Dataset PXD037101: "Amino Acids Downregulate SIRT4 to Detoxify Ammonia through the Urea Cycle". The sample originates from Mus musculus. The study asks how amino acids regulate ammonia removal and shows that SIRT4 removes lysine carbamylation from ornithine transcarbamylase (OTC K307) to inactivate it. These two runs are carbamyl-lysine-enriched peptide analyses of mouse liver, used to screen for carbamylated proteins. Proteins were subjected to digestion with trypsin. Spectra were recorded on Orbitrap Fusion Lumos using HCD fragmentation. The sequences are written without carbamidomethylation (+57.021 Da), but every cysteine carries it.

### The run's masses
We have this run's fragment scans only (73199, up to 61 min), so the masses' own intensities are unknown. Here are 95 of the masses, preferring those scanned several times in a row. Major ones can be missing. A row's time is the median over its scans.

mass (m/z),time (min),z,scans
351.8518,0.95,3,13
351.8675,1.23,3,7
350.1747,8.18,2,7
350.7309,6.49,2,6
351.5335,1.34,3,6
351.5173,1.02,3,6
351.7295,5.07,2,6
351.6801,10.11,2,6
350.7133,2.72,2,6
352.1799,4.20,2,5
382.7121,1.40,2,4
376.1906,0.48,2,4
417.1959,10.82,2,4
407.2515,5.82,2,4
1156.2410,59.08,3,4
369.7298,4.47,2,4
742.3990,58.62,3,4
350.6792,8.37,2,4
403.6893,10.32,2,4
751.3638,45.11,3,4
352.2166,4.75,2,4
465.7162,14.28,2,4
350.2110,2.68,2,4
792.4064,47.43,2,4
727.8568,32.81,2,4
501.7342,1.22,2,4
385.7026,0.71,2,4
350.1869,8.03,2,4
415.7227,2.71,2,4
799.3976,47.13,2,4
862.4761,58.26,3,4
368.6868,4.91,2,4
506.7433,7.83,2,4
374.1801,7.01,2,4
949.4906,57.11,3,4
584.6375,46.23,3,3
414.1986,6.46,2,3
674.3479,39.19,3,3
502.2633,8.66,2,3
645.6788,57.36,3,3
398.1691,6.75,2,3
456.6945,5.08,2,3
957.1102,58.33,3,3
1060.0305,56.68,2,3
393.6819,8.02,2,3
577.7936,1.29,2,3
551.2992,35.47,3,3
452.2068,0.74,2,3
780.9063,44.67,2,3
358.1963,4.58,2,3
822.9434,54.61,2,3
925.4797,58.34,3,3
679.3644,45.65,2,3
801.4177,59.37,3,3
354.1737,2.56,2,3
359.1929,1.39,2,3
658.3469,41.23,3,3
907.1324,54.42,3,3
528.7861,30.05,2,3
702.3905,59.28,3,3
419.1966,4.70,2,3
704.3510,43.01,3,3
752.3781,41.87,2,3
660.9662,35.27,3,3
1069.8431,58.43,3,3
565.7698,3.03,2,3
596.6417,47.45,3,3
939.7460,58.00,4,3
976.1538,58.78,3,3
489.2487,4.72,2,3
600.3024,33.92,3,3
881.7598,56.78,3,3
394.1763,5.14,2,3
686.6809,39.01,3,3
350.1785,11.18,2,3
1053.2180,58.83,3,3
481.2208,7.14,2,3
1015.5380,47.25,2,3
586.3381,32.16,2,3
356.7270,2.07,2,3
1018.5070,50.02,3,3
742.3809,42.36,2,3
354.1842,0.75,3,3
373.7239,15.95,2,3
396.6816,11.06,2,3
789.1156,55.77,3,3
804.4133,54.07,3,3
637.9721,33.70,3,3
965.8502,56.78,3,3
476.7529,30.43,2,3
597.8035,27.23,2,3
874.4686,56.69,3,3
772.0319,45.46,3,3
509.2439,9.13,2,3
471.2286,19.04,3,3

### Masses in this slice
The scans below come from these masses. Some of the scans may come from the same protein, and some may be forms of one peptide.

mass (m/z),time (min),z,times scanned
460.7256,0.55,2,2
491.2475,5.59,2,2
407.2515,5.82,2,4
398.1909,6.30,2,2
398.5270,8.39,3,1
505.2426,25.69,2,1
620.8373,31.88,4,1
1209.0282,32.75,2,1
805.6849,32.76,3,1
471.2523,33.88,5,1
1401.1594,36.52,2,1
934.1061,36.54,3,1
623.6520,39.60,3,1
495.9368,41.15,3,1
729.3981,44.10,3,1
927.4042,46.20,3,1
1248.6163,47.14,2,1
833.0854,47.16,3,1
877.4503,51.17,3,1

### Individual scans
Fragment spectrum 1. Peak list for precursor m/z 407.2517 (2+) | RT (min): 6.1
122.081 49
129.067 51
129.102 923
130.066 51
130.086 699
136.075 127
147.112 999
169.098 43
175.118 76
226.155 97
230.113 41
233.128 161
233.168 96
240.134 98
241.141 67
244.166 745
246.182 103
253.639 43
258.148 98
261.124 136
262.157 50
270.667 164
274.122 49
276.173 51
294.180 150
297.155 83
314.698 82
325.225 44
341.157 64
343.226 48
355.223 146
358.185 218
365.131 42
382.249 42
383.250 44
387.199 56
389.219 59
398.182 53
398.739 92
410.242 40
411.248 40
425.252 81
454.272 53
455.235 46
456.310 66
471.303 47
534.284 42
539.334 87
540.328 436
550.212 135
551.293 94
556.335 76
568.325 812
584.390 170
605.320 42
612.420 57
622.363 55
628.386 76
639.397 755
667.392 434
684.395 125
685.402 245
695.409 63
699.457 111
Top hit: NSRPLVK - firm, 99%
Fragment assignments: 129.102: y1-H2O, 130.086: y1-NH3, 147.112: y1, 246.182: y2, 341.157: b3-NH3, 358.185: b3, 398.739: precursor-NH3^2, 455.235: b4, 456.310: y4, 540.328: a5, 551.293: b5-NH3, 568.325: b5, 612.420: y5, 639.397: a6, 667.392: b6, 699.457: y6

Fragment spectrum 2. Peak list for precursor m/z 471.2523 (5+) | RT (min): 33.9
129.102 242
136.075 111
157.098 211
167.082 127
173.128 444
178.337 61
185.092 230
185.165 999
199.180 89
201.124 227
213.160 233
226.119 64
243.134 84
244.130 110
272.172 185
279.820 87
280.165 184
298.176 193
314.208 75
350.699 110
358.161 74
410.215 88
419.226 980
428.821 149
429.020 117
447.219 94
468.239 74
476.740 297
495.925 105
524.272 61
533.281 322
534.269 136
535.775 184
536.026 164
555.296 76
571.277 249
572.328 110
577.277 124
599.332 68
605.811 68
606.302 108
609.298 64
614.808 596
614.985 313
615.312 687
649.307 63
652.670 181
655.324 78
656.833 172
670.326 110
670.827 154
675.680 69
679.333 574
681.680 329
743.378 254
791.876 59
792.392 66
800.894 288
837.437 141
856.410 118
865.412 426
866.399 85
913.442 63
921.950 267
Top hit: LVPSLLEDKEYLDHQSGRPR - firm, 99%
Fragment assignments: 136.075: immonium Y, 157.098: int. PS-CO, 167.082: int. PS-H2O, 173.128: int. SL-CO, 185.092: int. PS, 185.165: a2, 201.124: int. SL, 213.160: b2, 243.134: int. LE, 244.130: int. DK, 272.172: y2, 279.820: y7^3, 280.165: int. PSL-H2O, 298.176: int. PSL, 314.208: int. SLL, 350.699: y6^2, 358.161: int. LED, 410.215: y10^3, 419.226: y7^2, 428.821: y18^5, 429.020: y18^5+i, 476.740: y8^2, 495.925: y12^3, 524.272: y9-H2O^2, 533.281: y9^2, 534.269: y13^3, 555.296: y5-NH3, 572.328: y5, 577.277: y14^3, 605.811: y10-H2O^2, 606.302: y10-NH3^2, 614.808: y10^2, 614.985: y15^3, 615.312: y10^2+i, 652.670: y16^3, 670.326: y11-H2O^2, 670.827: y11-NH3^2, 679.333: y11^2, 681.680: y17^3, 743.378: y12^2, 792.392: y13-NH3^2, 800.894: y13^2, 837.437: y7, 856.410: y14-H2O^2, 865.412: y14^2, 913.442: y15-NH3^2, 921.950: y15^2

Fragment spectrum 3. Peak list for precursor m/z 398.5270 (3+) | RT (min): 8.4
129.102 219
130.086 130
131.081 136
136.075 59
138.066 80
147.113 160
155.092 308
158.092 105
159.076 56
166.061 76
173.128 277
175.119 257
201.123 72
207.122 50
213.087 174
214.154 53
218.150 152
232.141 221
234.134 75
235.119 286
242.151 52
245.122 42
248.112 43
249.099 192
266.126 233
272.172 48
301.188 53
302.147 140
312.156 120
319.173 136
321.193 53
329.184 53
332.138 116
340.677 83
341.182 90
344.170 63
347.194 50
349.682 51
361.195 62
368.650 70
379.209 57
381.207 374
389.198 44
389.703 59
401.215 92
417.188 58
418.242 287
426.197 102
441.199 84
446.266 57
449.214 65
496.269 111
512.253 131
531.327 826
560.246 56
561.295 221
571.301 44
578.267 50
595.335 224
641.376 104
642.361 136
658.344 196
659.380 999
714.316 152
Top hit: SAALHSDHAER - good, 90%
Fragment assignments: 131.081: a2, 158.092: y1-NH3, 159.076: b2, 175.119: y1, 417.188: y7-H2O^2, 512.253: y4, 714.316: y6

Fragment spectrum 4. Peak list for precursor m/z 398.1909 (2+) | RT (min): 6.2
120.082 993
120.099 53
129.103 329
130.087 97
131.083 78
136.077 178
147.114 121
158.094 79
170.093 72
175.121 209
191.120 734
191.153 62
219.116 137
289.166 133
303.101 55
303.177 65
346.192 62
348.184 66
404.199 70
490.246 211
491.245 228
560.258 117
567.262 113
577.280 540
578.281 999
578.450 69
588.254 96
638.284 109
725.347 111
Top hit: AFSGSGNR - firm, 98%
Fragment assignments: 120.082: immonium F, 158.094: y1-NH3, 175.121: y1, 191.120: a2, 219.116: b2, 289.166: y2, 346.192: y3, 490.246: y5, 577.280: y6

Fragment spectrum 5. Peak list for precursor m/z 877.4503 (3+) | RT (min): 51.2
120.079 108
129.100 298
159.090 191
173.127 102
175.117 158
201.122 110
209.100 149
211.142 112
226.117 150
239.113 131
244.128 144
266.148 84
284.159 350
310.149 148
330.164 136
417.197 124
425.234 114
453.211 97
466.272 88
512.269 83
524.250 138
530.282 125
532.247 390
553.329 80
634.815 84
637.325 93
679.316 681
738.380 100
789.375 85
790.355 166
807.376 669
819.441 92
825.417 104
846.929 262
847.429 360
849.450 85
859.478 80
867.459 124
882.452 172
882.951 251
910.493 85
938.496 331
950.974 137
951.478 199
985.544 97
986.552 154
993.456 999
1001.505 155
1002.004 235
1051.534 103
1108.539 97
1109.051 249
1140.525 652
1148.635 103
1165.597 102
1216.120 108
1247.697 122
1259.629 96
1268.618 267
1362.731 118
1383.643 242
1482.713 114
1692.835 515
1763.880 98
Top hit: LSTLDVTHAPLVDKFWQFGGNER - firm, 99%
Fragment assignments: 120.079: immonium F, 159.090: immonium W, 173.127: a2, 175.117: y1, 201.122: b2, 211.142: int. PL, 239.113: int. TH, 244.128: int. DK, 284.159: b3-H2O, 310.149: int. THA, 330.164: int. TLD, 417.197: int. STLD, 425.234: b8-H2O^2, 453.211: int. DVTH, 512.269: b5-H2O, 530.282: b5, 532.247: y5, 634.815: y10^2, 679.316: y6, 789.375: y7-H2O, 790.355: y7-NH3, 807.376: y7, 819.441: b15^2, 846.929: y14^2, 847.429: y14^2+i, 849.450: b8-H2O, 867.459: b8, 882.452: y15^2, 882.951: y15^2+i, 938.496: b9, 950.974: y16^2, 951.478: y16^2+i, 993.456: y8, 1001.505: y17^2, 1002.004: y17^2+i, 1108.539: y19^2, 1140.525: y9, 1148.635: b11, 1247.697: b12, 1268.618: y10, 1362.731: b13, 1383.643: y11, 1482.713: y12, 1692.835: y14, 1763.880: y15

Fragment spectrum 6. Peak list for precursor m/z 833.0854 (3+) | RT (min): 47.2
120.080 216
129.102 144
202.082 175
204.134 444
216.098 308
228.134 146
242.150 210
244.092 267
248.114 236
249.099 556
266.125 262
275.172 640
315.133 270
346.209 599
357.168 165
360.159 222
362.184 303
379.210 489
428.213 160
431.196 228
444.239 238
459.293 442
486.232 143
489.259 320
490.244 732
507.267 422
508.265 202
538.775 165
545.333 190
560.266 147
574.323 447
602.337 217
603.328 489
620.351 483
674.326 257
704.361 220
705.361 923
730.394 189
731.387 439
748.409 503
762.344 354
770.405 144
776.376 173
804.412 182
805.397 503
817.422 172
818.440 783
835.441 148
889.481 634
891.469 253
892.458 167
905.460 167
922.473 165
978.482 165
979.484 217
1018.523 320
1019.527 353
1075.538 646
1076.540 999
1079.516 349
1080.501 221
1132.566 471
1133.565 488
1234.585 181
Top hit: QHLQIQSSQSN(deam)LNEAIMDLAAGK - tentative, 55% or QHLQIQSSQ(deam)SNLNEAIMDLAAGK - speculative, 15% or QHLQIQSSQSNLN(deam)EAIMDLAAGK - speculative, 10% or QHLQIQSSQSNLNEAIMDLAAGK picked at isotope +1 - speculative, 10%
Fragment assignments (top candidate): 129.102: y1-H2O, 204.134: y2, 216.098: int. QS, 228.134: int. LN, 242.150: int. LQ, 244.092: int. NE, 248.114: b2-H2O, 249.099: b2-NH3, 266.125: b2, 275.172: y3, 346.209: y4, 360.159: int. IMD, 362.184: b3-NH3, 379.210: b3, 428.213: int. LNEA, 431.196: int. AIMD, 459.293: y5, 489.259: b4-H2O, 490.244: b4-NH3, 507.267: b4, 574.323: y6, 602.337: b5-H2O, 603.328: b5-NH3, 620.351: b5, 705.361: y7, 730.394: b6-H2O, 731.387: b6-NH3, 748.409: b6, 818.440: y8, 835.441: b7, 889.481: y9, 922.473: b8, 1018.523: y10, 1019.527: y10+i, 1132.566: y11, 1133.565: y11+i, 1234.585: b11-H2O

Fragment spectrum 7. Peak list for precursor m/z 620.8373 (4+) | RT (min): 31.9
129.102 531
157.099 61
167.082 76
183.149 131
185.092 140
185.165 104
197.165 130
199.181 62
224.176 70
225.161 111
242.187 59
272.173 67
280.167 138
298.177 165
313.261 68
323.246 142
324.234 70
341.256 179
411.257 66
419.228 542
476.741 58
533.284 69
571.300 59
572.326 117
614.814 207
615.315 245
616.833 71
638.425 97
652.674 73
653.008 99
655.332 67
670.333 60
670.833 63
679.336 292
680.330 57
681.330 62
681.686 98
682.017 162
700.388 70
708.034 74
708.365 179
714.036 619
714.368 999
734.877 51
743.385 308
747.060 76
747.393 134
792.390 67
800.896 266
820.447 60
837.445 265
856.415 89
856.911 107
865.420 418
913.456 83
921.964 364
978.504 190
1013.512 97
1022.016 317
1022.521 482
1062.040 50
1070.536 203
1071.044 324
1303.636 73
Relative to scan 2, the neutral mass is about 128.09 Da heavier. Shared peaks include scan 2's y10^2, y11^2, y12^2, y13^2, y14^2, y15^2, y16^3 and y17^3. Moved by the same mass: that scan's b2 to 341.256 (b3 here).
Top hit: KLVPSLLEDKEYLDHQSGRPR - firm, 99%
Fragment assignments: 157.099: int. PS-CO, 167.082: int. PS-H2O, 185.092: int. PS, 224.176: b2-H2O, 225.161: b2-NH3, 242.187: b2, 272.173: y2, 280.167: int. PSL-H2O, 298.177: int. PSL, 313.261: a3, 323.246: b3-H2O, 341.256: b3, 419.228: y7^2, 476.741: y8^2, 533.284: y9^2, 572.326: y5, 614.814: y10^2, 615.315: y10^2+i, 638.425: b6, 652.674: y16^3, 653.008: y16^3+i, 655.332: int. PSLLED, 670.333: y11-H2O^2, 670.833: y11-H2O^2+i, 679.336: y11^2, 681.686: y17^3, 682.017: y17^3+i, 700.388: y6, 714.036: y18^3, 714.368: y18^3+i, 734.877: y12-NH3^2, 743.385: y12^2, 747.060: y19^3, 747.393: y19^3+i, 792.390: y13-NH3^2, 800.896: y13^2, 837.445: y7, 856.415: y14-H2O^2, 856.911: y14-NH3^2, 865.420: y14^2, 913.456: y15-NH3^2, 921.964: y15^2, 978.504: y16^2, 1013.512: y17-NH3^2, 1022.016: y17^2, 1022.521: y17^2+i, 1062.040: y18-NH3^2

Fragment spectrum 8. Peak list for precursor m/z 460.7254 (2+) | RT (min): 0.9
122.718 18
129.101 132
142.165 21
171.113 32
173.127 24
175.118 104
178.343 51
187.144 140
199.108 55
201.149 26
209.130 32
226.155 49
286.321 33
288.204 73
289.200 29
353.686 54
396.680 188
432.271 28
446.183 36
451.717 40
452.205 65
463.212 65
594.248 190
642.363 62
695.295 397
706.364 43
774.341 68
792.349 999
Top hit: KPTMCQR - firm, 98%
Fragment assignments: 171.113: int. PT-CO, 175.118: y1, 199.108: int. PT, 209.130: b2-NH3, 226.155: b2, 396.680: y6^2, 446.183: y3-NH3, 451.717: precursor-H2O^2, 463.212: y3, 594.248: y4, 695.295: y5, 774.341: y6-H2O, 792.349: y6

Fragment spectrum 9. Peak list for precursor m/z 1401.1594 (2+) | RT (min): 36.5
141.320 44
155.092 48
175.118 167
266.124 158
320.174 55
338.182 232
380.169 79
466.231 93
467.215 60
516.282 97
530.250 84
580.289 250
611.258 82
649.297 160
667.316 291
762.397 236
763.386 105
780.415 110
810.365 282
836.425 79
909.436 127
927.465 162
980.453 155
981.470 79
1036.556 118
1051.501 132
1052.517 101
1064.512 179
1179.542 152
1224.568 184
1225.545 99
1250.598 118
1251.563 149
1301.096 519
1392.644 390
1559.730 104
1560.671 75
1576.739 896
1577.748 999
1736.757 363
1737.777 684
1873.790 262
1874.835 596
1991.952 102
Top hit: TVHQNSIFHCPTQAQAAVAQCFER picked at isotope +1 - tentative, 55% or TVHQNSIFHCPTQ(deam)AQAAVAQCFER - tentative, 40% or TVHQNSIFHCPTQAQ(deam)AAVAQCFER - speculative, 5%
Deamidation and a 13C precursor both add about 1 Da.
Fragment assignments (top candidate): 175.118: y1, 266.124: int. HQ, 320.174: b3-H2O, 338.182: b3, 380.169: int. HQN, 580.289: b5, 611.258: y4, 649.297: b6-H2O, 667.316: b6, 762.397: b7-H2O, 763.386: b7-NH3, 780.415: b7, 810.365: y6, 909.436: y7, 927.465: b8, 980.453: y8, 1051.501: y9, 1064.512: b9, 1179.542: y10, 1224.568: b10, 1250.598: y11, 1559.730: y14-NH3, 1576.739: y14, 1577.748: y14+i, 1736.757: y15, 1874.835: b17-NH3

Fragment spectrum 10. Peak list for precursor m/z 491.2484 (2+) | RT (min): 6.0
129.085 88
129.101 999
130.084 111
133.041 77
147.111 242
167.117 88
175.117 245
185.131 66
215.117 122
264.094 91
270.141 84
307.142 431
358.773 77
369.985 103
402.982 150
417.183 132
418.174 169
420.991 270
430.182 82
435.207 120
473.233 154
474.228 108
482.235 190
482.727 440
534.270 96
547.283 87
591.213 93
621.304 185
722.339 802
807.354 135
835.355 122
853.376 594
Top hit: KMTSVQCK - firm, 99%
Fragment assignments: 129.101: y1-H2O, 130.084: y1-NH3, 133.041: immonium C(cam), 147.111: y1, 307.142: y2, 418.174: y3-NH3, 435.207: y3, 482.235: precursor-H2O^2, 482.727: precursor-NH3^2, 534.270: y4, 547.283: b5, 621.304: y5, 722.339: y6, 853.376: y7

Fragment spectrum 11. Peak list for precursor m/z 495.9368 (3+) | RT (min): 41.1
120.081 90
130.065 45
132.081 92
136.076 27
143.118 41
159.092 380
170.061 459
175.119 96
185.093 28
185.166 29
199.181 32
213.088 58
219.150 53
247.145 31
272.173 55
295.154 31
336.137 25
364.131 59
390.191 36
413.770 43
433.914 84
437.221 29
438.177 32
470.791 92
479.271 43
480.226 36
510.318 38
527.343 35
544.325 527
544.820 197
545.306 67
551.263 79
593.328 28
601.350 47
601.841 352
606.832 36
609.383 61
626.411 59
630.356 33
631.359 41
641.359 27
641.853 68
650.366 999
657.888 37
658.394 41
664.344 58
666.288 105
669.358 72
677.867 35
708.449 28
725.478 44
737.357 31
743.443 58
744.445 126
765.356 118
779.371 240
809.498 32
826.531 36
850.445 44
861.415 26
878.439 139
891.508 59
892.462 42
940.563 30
Top hit: WPDFNTVVVRPR - firm, 99%
Fragment assignments: 120.081: immonium F, 159.092: immonium W, 175.119: y1, 185.093: int. PD-CO, 213.088: int. PD, 272.173: y2, 413.770: y7^2, 433.914: y11^3, 470.791: y8^2, 510.318: y4-NH3, 527.343: y4, 544.325: y9^2, 593.328: y10-NH3^2, 601.841: y10^2, 609.383: y5-NH3, 626.411: y5, 641.359: y11-H2O^2, 641.853: y11-NH3^2, 650.366: y11^2, 708.449: y6-NH3, 725.478: y6, 809.498: y7-NH3, 826.531: y7, 940.563: y8

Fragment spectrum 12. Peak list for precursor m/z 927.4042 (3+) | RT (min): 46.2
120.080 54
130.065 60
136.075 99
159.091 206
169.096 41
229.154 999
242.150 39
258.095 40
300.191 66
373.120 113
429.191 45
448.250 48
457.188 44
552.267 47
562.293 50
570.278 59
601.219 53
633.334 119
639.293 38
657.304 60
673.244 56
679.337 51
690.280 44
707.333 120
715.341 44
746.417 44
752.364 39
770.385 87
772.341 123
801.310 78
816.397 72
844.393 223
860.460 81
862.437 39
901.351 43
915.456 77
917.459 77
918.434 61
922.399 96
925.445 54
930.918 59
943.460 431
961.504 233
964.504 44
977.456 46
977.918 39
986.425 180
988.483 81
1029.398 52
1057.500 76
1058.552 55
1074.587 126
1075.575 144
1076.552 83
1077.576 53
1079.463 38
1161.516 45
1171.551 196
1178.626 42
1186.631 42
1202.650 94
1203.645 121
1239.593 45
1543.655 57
Top hit: MSHTLHHVPMPCDWNQWYCAPL - firm, 99%
Fragment assignments: 136.075: immonium Y, 159.091: immonium W, 169.096: int. AP, 229.154: y2, 300.191: y3, 373.120: int. PCD, 429.191: a4, 457.188: b4, 552.267: b5-H2O, 570.278: b5, 673.244: int. PCDWN, 679.337: a6, 707.333: b6, 772.341: b13^2, 816.397: a7, 844.393: b7, 922.399: b15^2, 925.445: b8-H2O, 943.460: b8, 977.918: b16-NH3^2, 986.425: b16^2, 1079.463: b17^2, 1171.551: b10, 1543.655: b13

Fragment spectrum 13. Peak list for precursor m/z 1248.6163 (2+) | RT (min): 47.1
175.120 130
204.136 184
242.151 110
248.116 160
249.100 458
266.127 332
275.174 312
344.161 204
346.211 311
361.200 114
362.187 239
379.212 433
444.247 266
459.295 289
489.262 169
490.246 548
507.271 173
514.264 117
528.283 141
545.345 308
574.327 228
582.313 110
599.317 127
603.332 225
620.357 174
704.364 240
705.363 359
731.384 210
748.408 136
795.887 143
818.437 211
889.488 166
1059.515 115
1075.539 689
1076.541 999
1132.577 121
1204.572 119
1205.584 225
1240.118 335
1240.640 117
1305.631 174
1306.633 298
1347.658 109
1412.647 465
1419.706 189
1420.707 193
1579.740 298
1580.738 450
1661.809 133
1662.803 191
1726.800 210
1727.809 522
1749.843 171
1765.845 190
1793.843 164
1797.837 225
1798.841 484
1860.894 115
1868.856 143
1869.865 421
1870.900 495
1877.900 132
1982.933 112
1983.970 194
Top hit: QHLQIQSSQSNLNEAIMDLAAGK - good, 90%
Fragment assignments: 204.136: y2, 248.116: b2-H2O, 249.100: b2-NH3, 266.127: b2, 275.174: y3, 346.211: y4, 361.200: b3-H2O, 362.187: b3-NH3, 379.212: b3, 459.295: y5, 489.262: b4-H2O, 490.246: b4-NH3, 507.271: b4, 574.327: y6, 603.332: b5-NH3, 620.357: b5, 705.363: y7, 731.384: b6-NH3, 748.408: b6, 795.887: b14-NH3^2, 889.488: y9, 1132.577: y11, 1240.118: precursor-NH3^2, 1347.658: b12-NH3, 1661.809: y16, 1662.803: y16+i

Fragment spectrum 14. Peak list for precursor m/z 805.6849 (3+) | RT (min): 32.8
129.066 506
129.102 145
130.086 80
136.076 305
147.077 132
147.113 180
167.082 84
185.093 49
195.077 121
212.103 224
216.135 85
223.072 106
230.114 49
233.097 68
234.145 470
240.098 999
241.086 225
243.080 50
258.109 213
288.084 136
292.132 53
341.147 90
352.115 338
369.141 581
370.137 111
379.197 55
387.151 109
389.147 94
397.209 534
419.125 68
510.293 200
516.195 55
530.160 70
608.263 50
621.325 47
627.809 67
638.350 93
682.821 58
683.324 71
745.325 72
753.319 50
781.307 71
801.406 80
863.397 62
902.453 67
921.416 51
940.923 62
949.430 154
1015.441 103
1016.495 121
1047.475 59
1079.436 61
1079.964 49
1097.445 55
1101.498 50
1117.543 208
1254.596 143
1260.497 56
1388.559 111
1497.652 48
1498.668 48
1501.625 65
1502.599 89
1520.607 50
Top hit: EQEMGDDLDQHTNTYQIYSK - firm, 99%
Fragment assignments: 129.102: y1-H2O, 130.086: y1-NH3, 136.076: immonium Y, 147.113: y1, 216.135: y2-H2O, 230.114: a2, 234.145: y2, 240.098: b2-H2O, 241.086: b2-NH3, 258.109: b2, 288.084: int. GDD, 369.141: b3-H2O, 379.197: y3-H2O, 387.151: b3, 389.147: int. QEM, 397.209: y3, 419.125: int. MGDD, 510.293: y4, 621.325: y5-NH3, 627.809: y10^2, 638.350: y5, 682.821: y11-H2O^2, 683.324: y11-NH3^2, 801.406: y6, 863.397: y14^2, 902.453: y7, 940.923: y16-NH3^2, 949.430: y16^2, 1016.495: y8, 1117.543: y9, 1254.596: y10

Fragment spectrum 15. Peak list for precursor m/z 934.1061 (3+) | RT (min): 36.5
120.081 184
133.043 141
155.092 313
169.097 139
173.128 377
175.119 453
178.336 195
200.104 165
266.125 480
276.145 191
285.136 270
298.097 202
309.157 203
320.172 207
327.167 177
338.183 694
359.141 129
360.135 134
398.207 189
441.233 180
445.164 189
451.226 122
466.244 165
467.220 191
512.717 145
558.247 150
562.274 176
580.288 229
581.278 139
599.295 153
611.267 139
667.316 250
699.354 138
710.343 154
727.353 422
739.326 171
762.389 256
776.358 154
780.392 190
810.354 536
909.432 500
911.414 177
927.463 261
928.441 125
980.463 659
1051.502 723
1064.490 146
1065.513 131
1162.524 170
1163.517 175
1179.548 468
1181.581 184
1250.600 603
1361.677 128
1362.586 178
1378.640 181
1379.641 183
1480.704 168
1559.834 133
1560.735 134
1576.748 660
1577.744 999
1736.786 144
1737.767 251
Top hit: TVHQNSIFHCPTQAQAAVAQCFER - firm, 99%
Fragment assignments: 120.081: immonium F, 133.043: immonium C(cam), 173.128: a2, 175.119: y1, 200.104: int. QA, 266.125: int. HQ, 285.136: int. FH, 298.097: int. HC, 309.157: int. PTQ-H2O, 320.172: b3-H2O, 327.167: int. PTQ, 338.183: b3, 359.141: int. CPT, 360.135: int. AQC, 398.207: int. PTQA, 445.164: int. FHC, 451.226: y3, 466.244: b4, 558.247: int. IFHC, 562.274: b5-H2O, 580.288: b5, 581.278: y10-H2O^2, 611.267: y4, 667.316: b6, 739.326: y5, 762.389: b7-H2O, 780.392: b7, 810.354: y6, 909.432: y7, 927.463: b8, 928.441: precursor-NH3^3, 980.463: y8, 1051.502: y9, 1162.524: y10-NH3, 1179.548: y10, 1250.600: y11, 1378.640: y12, 1379.641: y12+i, 1576.748: y14, 1577.744: y14+i, 1736.786: y15

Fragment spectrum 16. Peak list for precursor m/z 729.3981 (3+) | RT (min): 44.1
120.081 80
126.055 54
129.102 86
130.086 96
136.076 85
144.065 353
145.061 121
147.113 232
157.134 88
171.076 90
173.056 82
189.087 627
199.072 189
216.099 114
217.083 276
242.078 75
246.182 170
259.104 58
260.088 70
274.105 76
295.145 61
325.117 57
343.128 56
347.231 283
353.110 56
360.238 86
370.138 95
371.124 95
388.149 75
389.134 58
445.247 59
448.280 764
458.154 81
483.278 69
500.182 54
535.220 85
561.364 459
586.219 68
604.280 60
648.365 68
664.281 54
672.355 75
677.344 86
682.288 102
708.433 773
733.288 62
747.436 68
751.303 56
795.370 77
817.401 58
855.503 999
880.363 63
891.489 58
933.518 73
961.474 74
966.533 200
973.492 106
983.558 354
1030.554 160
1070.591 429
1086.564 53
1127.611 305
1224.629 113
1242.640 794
Top hit: no peptide assigned

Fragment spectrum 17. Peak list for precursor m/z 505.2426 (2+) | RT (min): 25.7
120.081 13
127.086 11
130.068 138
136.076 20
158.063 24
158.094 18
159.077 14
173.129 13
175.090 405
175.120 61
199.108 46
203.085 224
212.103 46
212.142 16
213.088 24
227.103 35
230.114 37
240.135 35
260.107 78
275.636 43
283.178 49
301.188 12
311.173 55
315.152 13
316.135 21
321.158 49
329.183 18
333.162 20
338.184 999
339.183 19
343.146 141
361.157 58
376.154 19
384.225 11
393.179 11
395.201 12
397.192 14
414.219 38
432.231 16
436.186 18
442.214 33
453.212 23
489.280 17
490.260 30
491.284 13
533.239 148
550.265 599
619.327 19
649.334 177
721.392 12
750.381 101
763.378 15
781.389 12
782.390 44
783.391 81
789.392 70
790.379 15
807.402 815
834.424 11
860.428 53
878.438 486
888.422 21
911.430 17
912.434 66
Top hit: MAGTVPDYR - firm, 99%
Fragment assignments: 136.076: immonium Y, 158.094: y1-NH3, 159.077: int. GT, 175.090: a2, 175.120: y1, 203.085: b2, 212.103: int. AGT-H2O, 213.088: int. PD, 230.114: int. AGT, 260.107: b3, 275.636: y4^2, 321.158: y2-NH3, 329.183: int. AGTV, 333.162: a4, 338.184: y2, 343.146: b4-H2O, 361.157: b4, 376.154: int. PDY, 395.201: y7-H2O^2, 436.186: y3-NH3, 442.214: b5-H2O, 453.212: y3, 533.239: y4-NH3, 550.265: y4, 649.334: y5, 750.381: y6, 789.392: y7-H2O, 790.379: y7-NH3, 807.402: y7, 860.428: y8-H2O, 878.438: y8

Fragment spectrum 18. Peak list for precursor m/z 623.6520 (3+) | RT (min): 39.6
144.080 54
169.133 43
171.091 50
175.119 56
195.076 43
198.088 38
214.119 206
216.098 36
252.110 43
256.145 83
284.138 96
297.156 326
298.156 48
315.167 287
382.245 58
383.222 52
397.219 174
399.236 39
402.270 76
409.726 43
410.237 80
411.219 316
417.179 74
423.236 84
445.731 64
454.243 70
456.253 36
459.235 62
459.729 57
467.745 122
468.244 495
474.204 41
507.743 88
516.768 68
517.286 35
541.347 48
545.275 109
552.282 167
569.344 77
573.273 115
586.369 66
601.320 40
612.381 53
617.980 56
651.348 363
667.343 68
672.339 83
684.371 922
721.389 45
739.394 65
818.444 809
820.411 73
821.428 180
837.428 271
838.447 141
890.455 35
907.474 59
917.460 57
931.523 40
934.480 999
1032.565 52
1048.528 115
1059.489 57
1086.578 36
Top hit: RLEGIDHNPWVEFTR - firm, 99%
Fragment assignments: 175.119: y1, 252.110: int. HN, 256.145: int. PW-CO, 284.138: int. PW, 399.236: b3, 411.219: b7^2, 423.236: y3, 456.253: b4, 459.235: b8-H2O^2, 459.729: b8-NH3^2, 467.745: y7^2, 468.244: b8^2, 516.768: b9^2, 541.347: a5, 552.282: y4, 569.344: b5, 617.980: precursor-NH3^3, 651.348: y5, 667.343: b6-NH3, 684.371: b6, 820.411: y6-NH3, 821.428: b7, 837.428: y6, 917.460: b8-H2O, 934.480: y7, 1048.528: y8
Likely interfering peptide: VNTIPGFDGVVK (2+, m/z 623.35): 214.119: b2, 315.167: b3, 402.270: y4, 721.389: y7, 818.444: y8, 931.523: y9

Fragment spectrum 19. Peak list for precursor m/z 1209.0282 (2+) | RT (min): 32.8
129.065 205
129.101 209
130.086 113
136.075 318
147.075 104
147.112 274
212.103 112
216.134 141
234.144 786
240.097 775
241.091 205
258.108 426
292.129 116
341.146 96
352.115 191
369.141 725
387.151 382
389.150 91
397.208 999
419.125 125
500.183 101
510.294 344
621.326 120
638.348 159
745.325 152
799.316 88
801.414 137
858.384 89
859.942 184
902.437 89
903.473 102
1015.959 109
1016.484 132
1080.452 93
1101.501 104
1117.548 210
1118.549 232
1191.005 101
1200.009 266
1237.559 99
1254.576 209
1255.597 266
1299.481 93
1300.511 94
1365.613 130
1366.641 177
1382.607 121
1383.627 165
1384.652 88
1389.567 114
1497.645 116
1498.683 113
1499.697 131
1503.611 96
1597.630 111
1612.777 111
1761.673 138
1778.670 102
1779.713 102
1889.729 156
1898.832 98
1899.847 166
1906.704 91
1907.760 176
Top hit: EQEMGDDLDQHTN(deam)TYQIYSK picked at isotope +1 - fair, 80% or EQEMGDDLDQ(deam)HTNTYQIYSK picked at isotope +1 - speculative, 5%
Fragment assignments (top candidate): 129.101: y1-H2O, 130.086: y1-NH3, 136.075: immonium Y, 147.112: y1, 216.134: y2-H2O, 234.144: y2, 240.097: b2-H2O, 258.108: b2, 292.129: int. YQ, 369.141: b3-H2O, 387.151: b3, 389.150: int. QEM, 397.208: y3, 419.125: int. MGDD, 500.183: b4-H2O, 510.294: y4, 621.326: y5-NH3, 638.348: y5, 799.316: b14-H2O^2, 801.414: y6, 1101.501: y9-NH3, 1118.549: y9, 1200.009: precursor-NH3^2, 1255.597: y10, 1366.641: y11-NH3, 1383.627: y11, 1498.683: y12, 1499.697: y12+i, 1597.630: b14-H2O, 1761.673: b15-NH3, 1778.670: b15, 1889.729: b16-NH3, 1898.832: y16, 1899.847: y16+i, 1906.704: b16

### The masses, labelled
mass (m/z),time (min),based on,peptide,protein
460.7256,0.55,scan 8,KPTMCQR,Creld2
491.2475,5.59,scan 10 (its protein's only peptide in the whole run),KMTSVQCK,Rnase4 (rests on one peptide)
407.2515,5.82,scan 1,NSRPLVK,Ufd1
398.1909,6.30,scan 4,AFSGSGNR,Ufd1
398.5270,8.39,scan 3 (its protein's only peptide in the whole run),SAALHSDHAER,Ppfibp2 (rests on one peptide)
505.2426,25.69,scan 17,MAGTVPDYR,Gm4952
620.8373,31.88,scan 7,KLVPSLLEDKEYLDHQSGRPR,Gm4952
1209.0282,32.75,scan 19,EQEMGDDLDQHTN(deam)TYQIYSK picked at isotope +1 (uncertain),Gm4952
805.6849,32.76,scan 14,EQEMGDDLDQHTNTYQIYSK,Gm4952
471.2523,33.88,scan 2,LVPSLLEDKEYLDHQSGRPR,Gm4952
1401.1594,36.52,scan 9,TVHQNSIFHCPTQAQAAVAQCFER picked at isotope +1 (uncertain),Kyat1
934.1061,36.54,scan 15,TVHQNSIFHCPTQAQAAVAQCFER,Kyat1
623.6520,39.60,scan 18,RLEGIDHNPWVEFTR,Kyat1
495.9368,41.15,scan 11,WPDFNTVVVRPR,Gm4952
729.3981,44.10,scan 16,no label,-
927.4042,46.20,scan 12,MSHTLHHVPMPCDWNQWYCAPL,Gm4952
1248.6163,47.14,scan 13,QHLQIQSSQSNLNEAIMDLAAGK,Gm4952
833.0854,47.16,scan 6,QHLQIQSSQSN(deam)LNEAIMDLAAGK (modification uncertain),Gm4952
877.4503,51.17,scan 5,LSTLDVTHAPLVDKFWQFGGNER,Gm4952

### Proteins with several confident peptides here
- Scans 1 and 4: 2 peptides of Ubiquitin recognition factor in ER-associated degradation protein 1 (Ufd1, P70362). These scans cover residues 227-234 and 273-279 of its 307 residues.
- Scans 2, 5, 6, 7, 11, 12, 13, 14, 17 and 19: 8 peptides of Glycine N-acyltransferase-like protein (Gm4952, Q5FW57). These scans cover residues 49-80, 99-121, 141-161, 170-192, 230-238 and 275-296 of its 296 residues.
- Scans 9, 15 and 18: 2 peptides of Kynurenine--oxoglutarate transaminase 1 (Kyat1, Q8BTY1). These scans cover residues 9-23 and 271-294 of its 424 residues.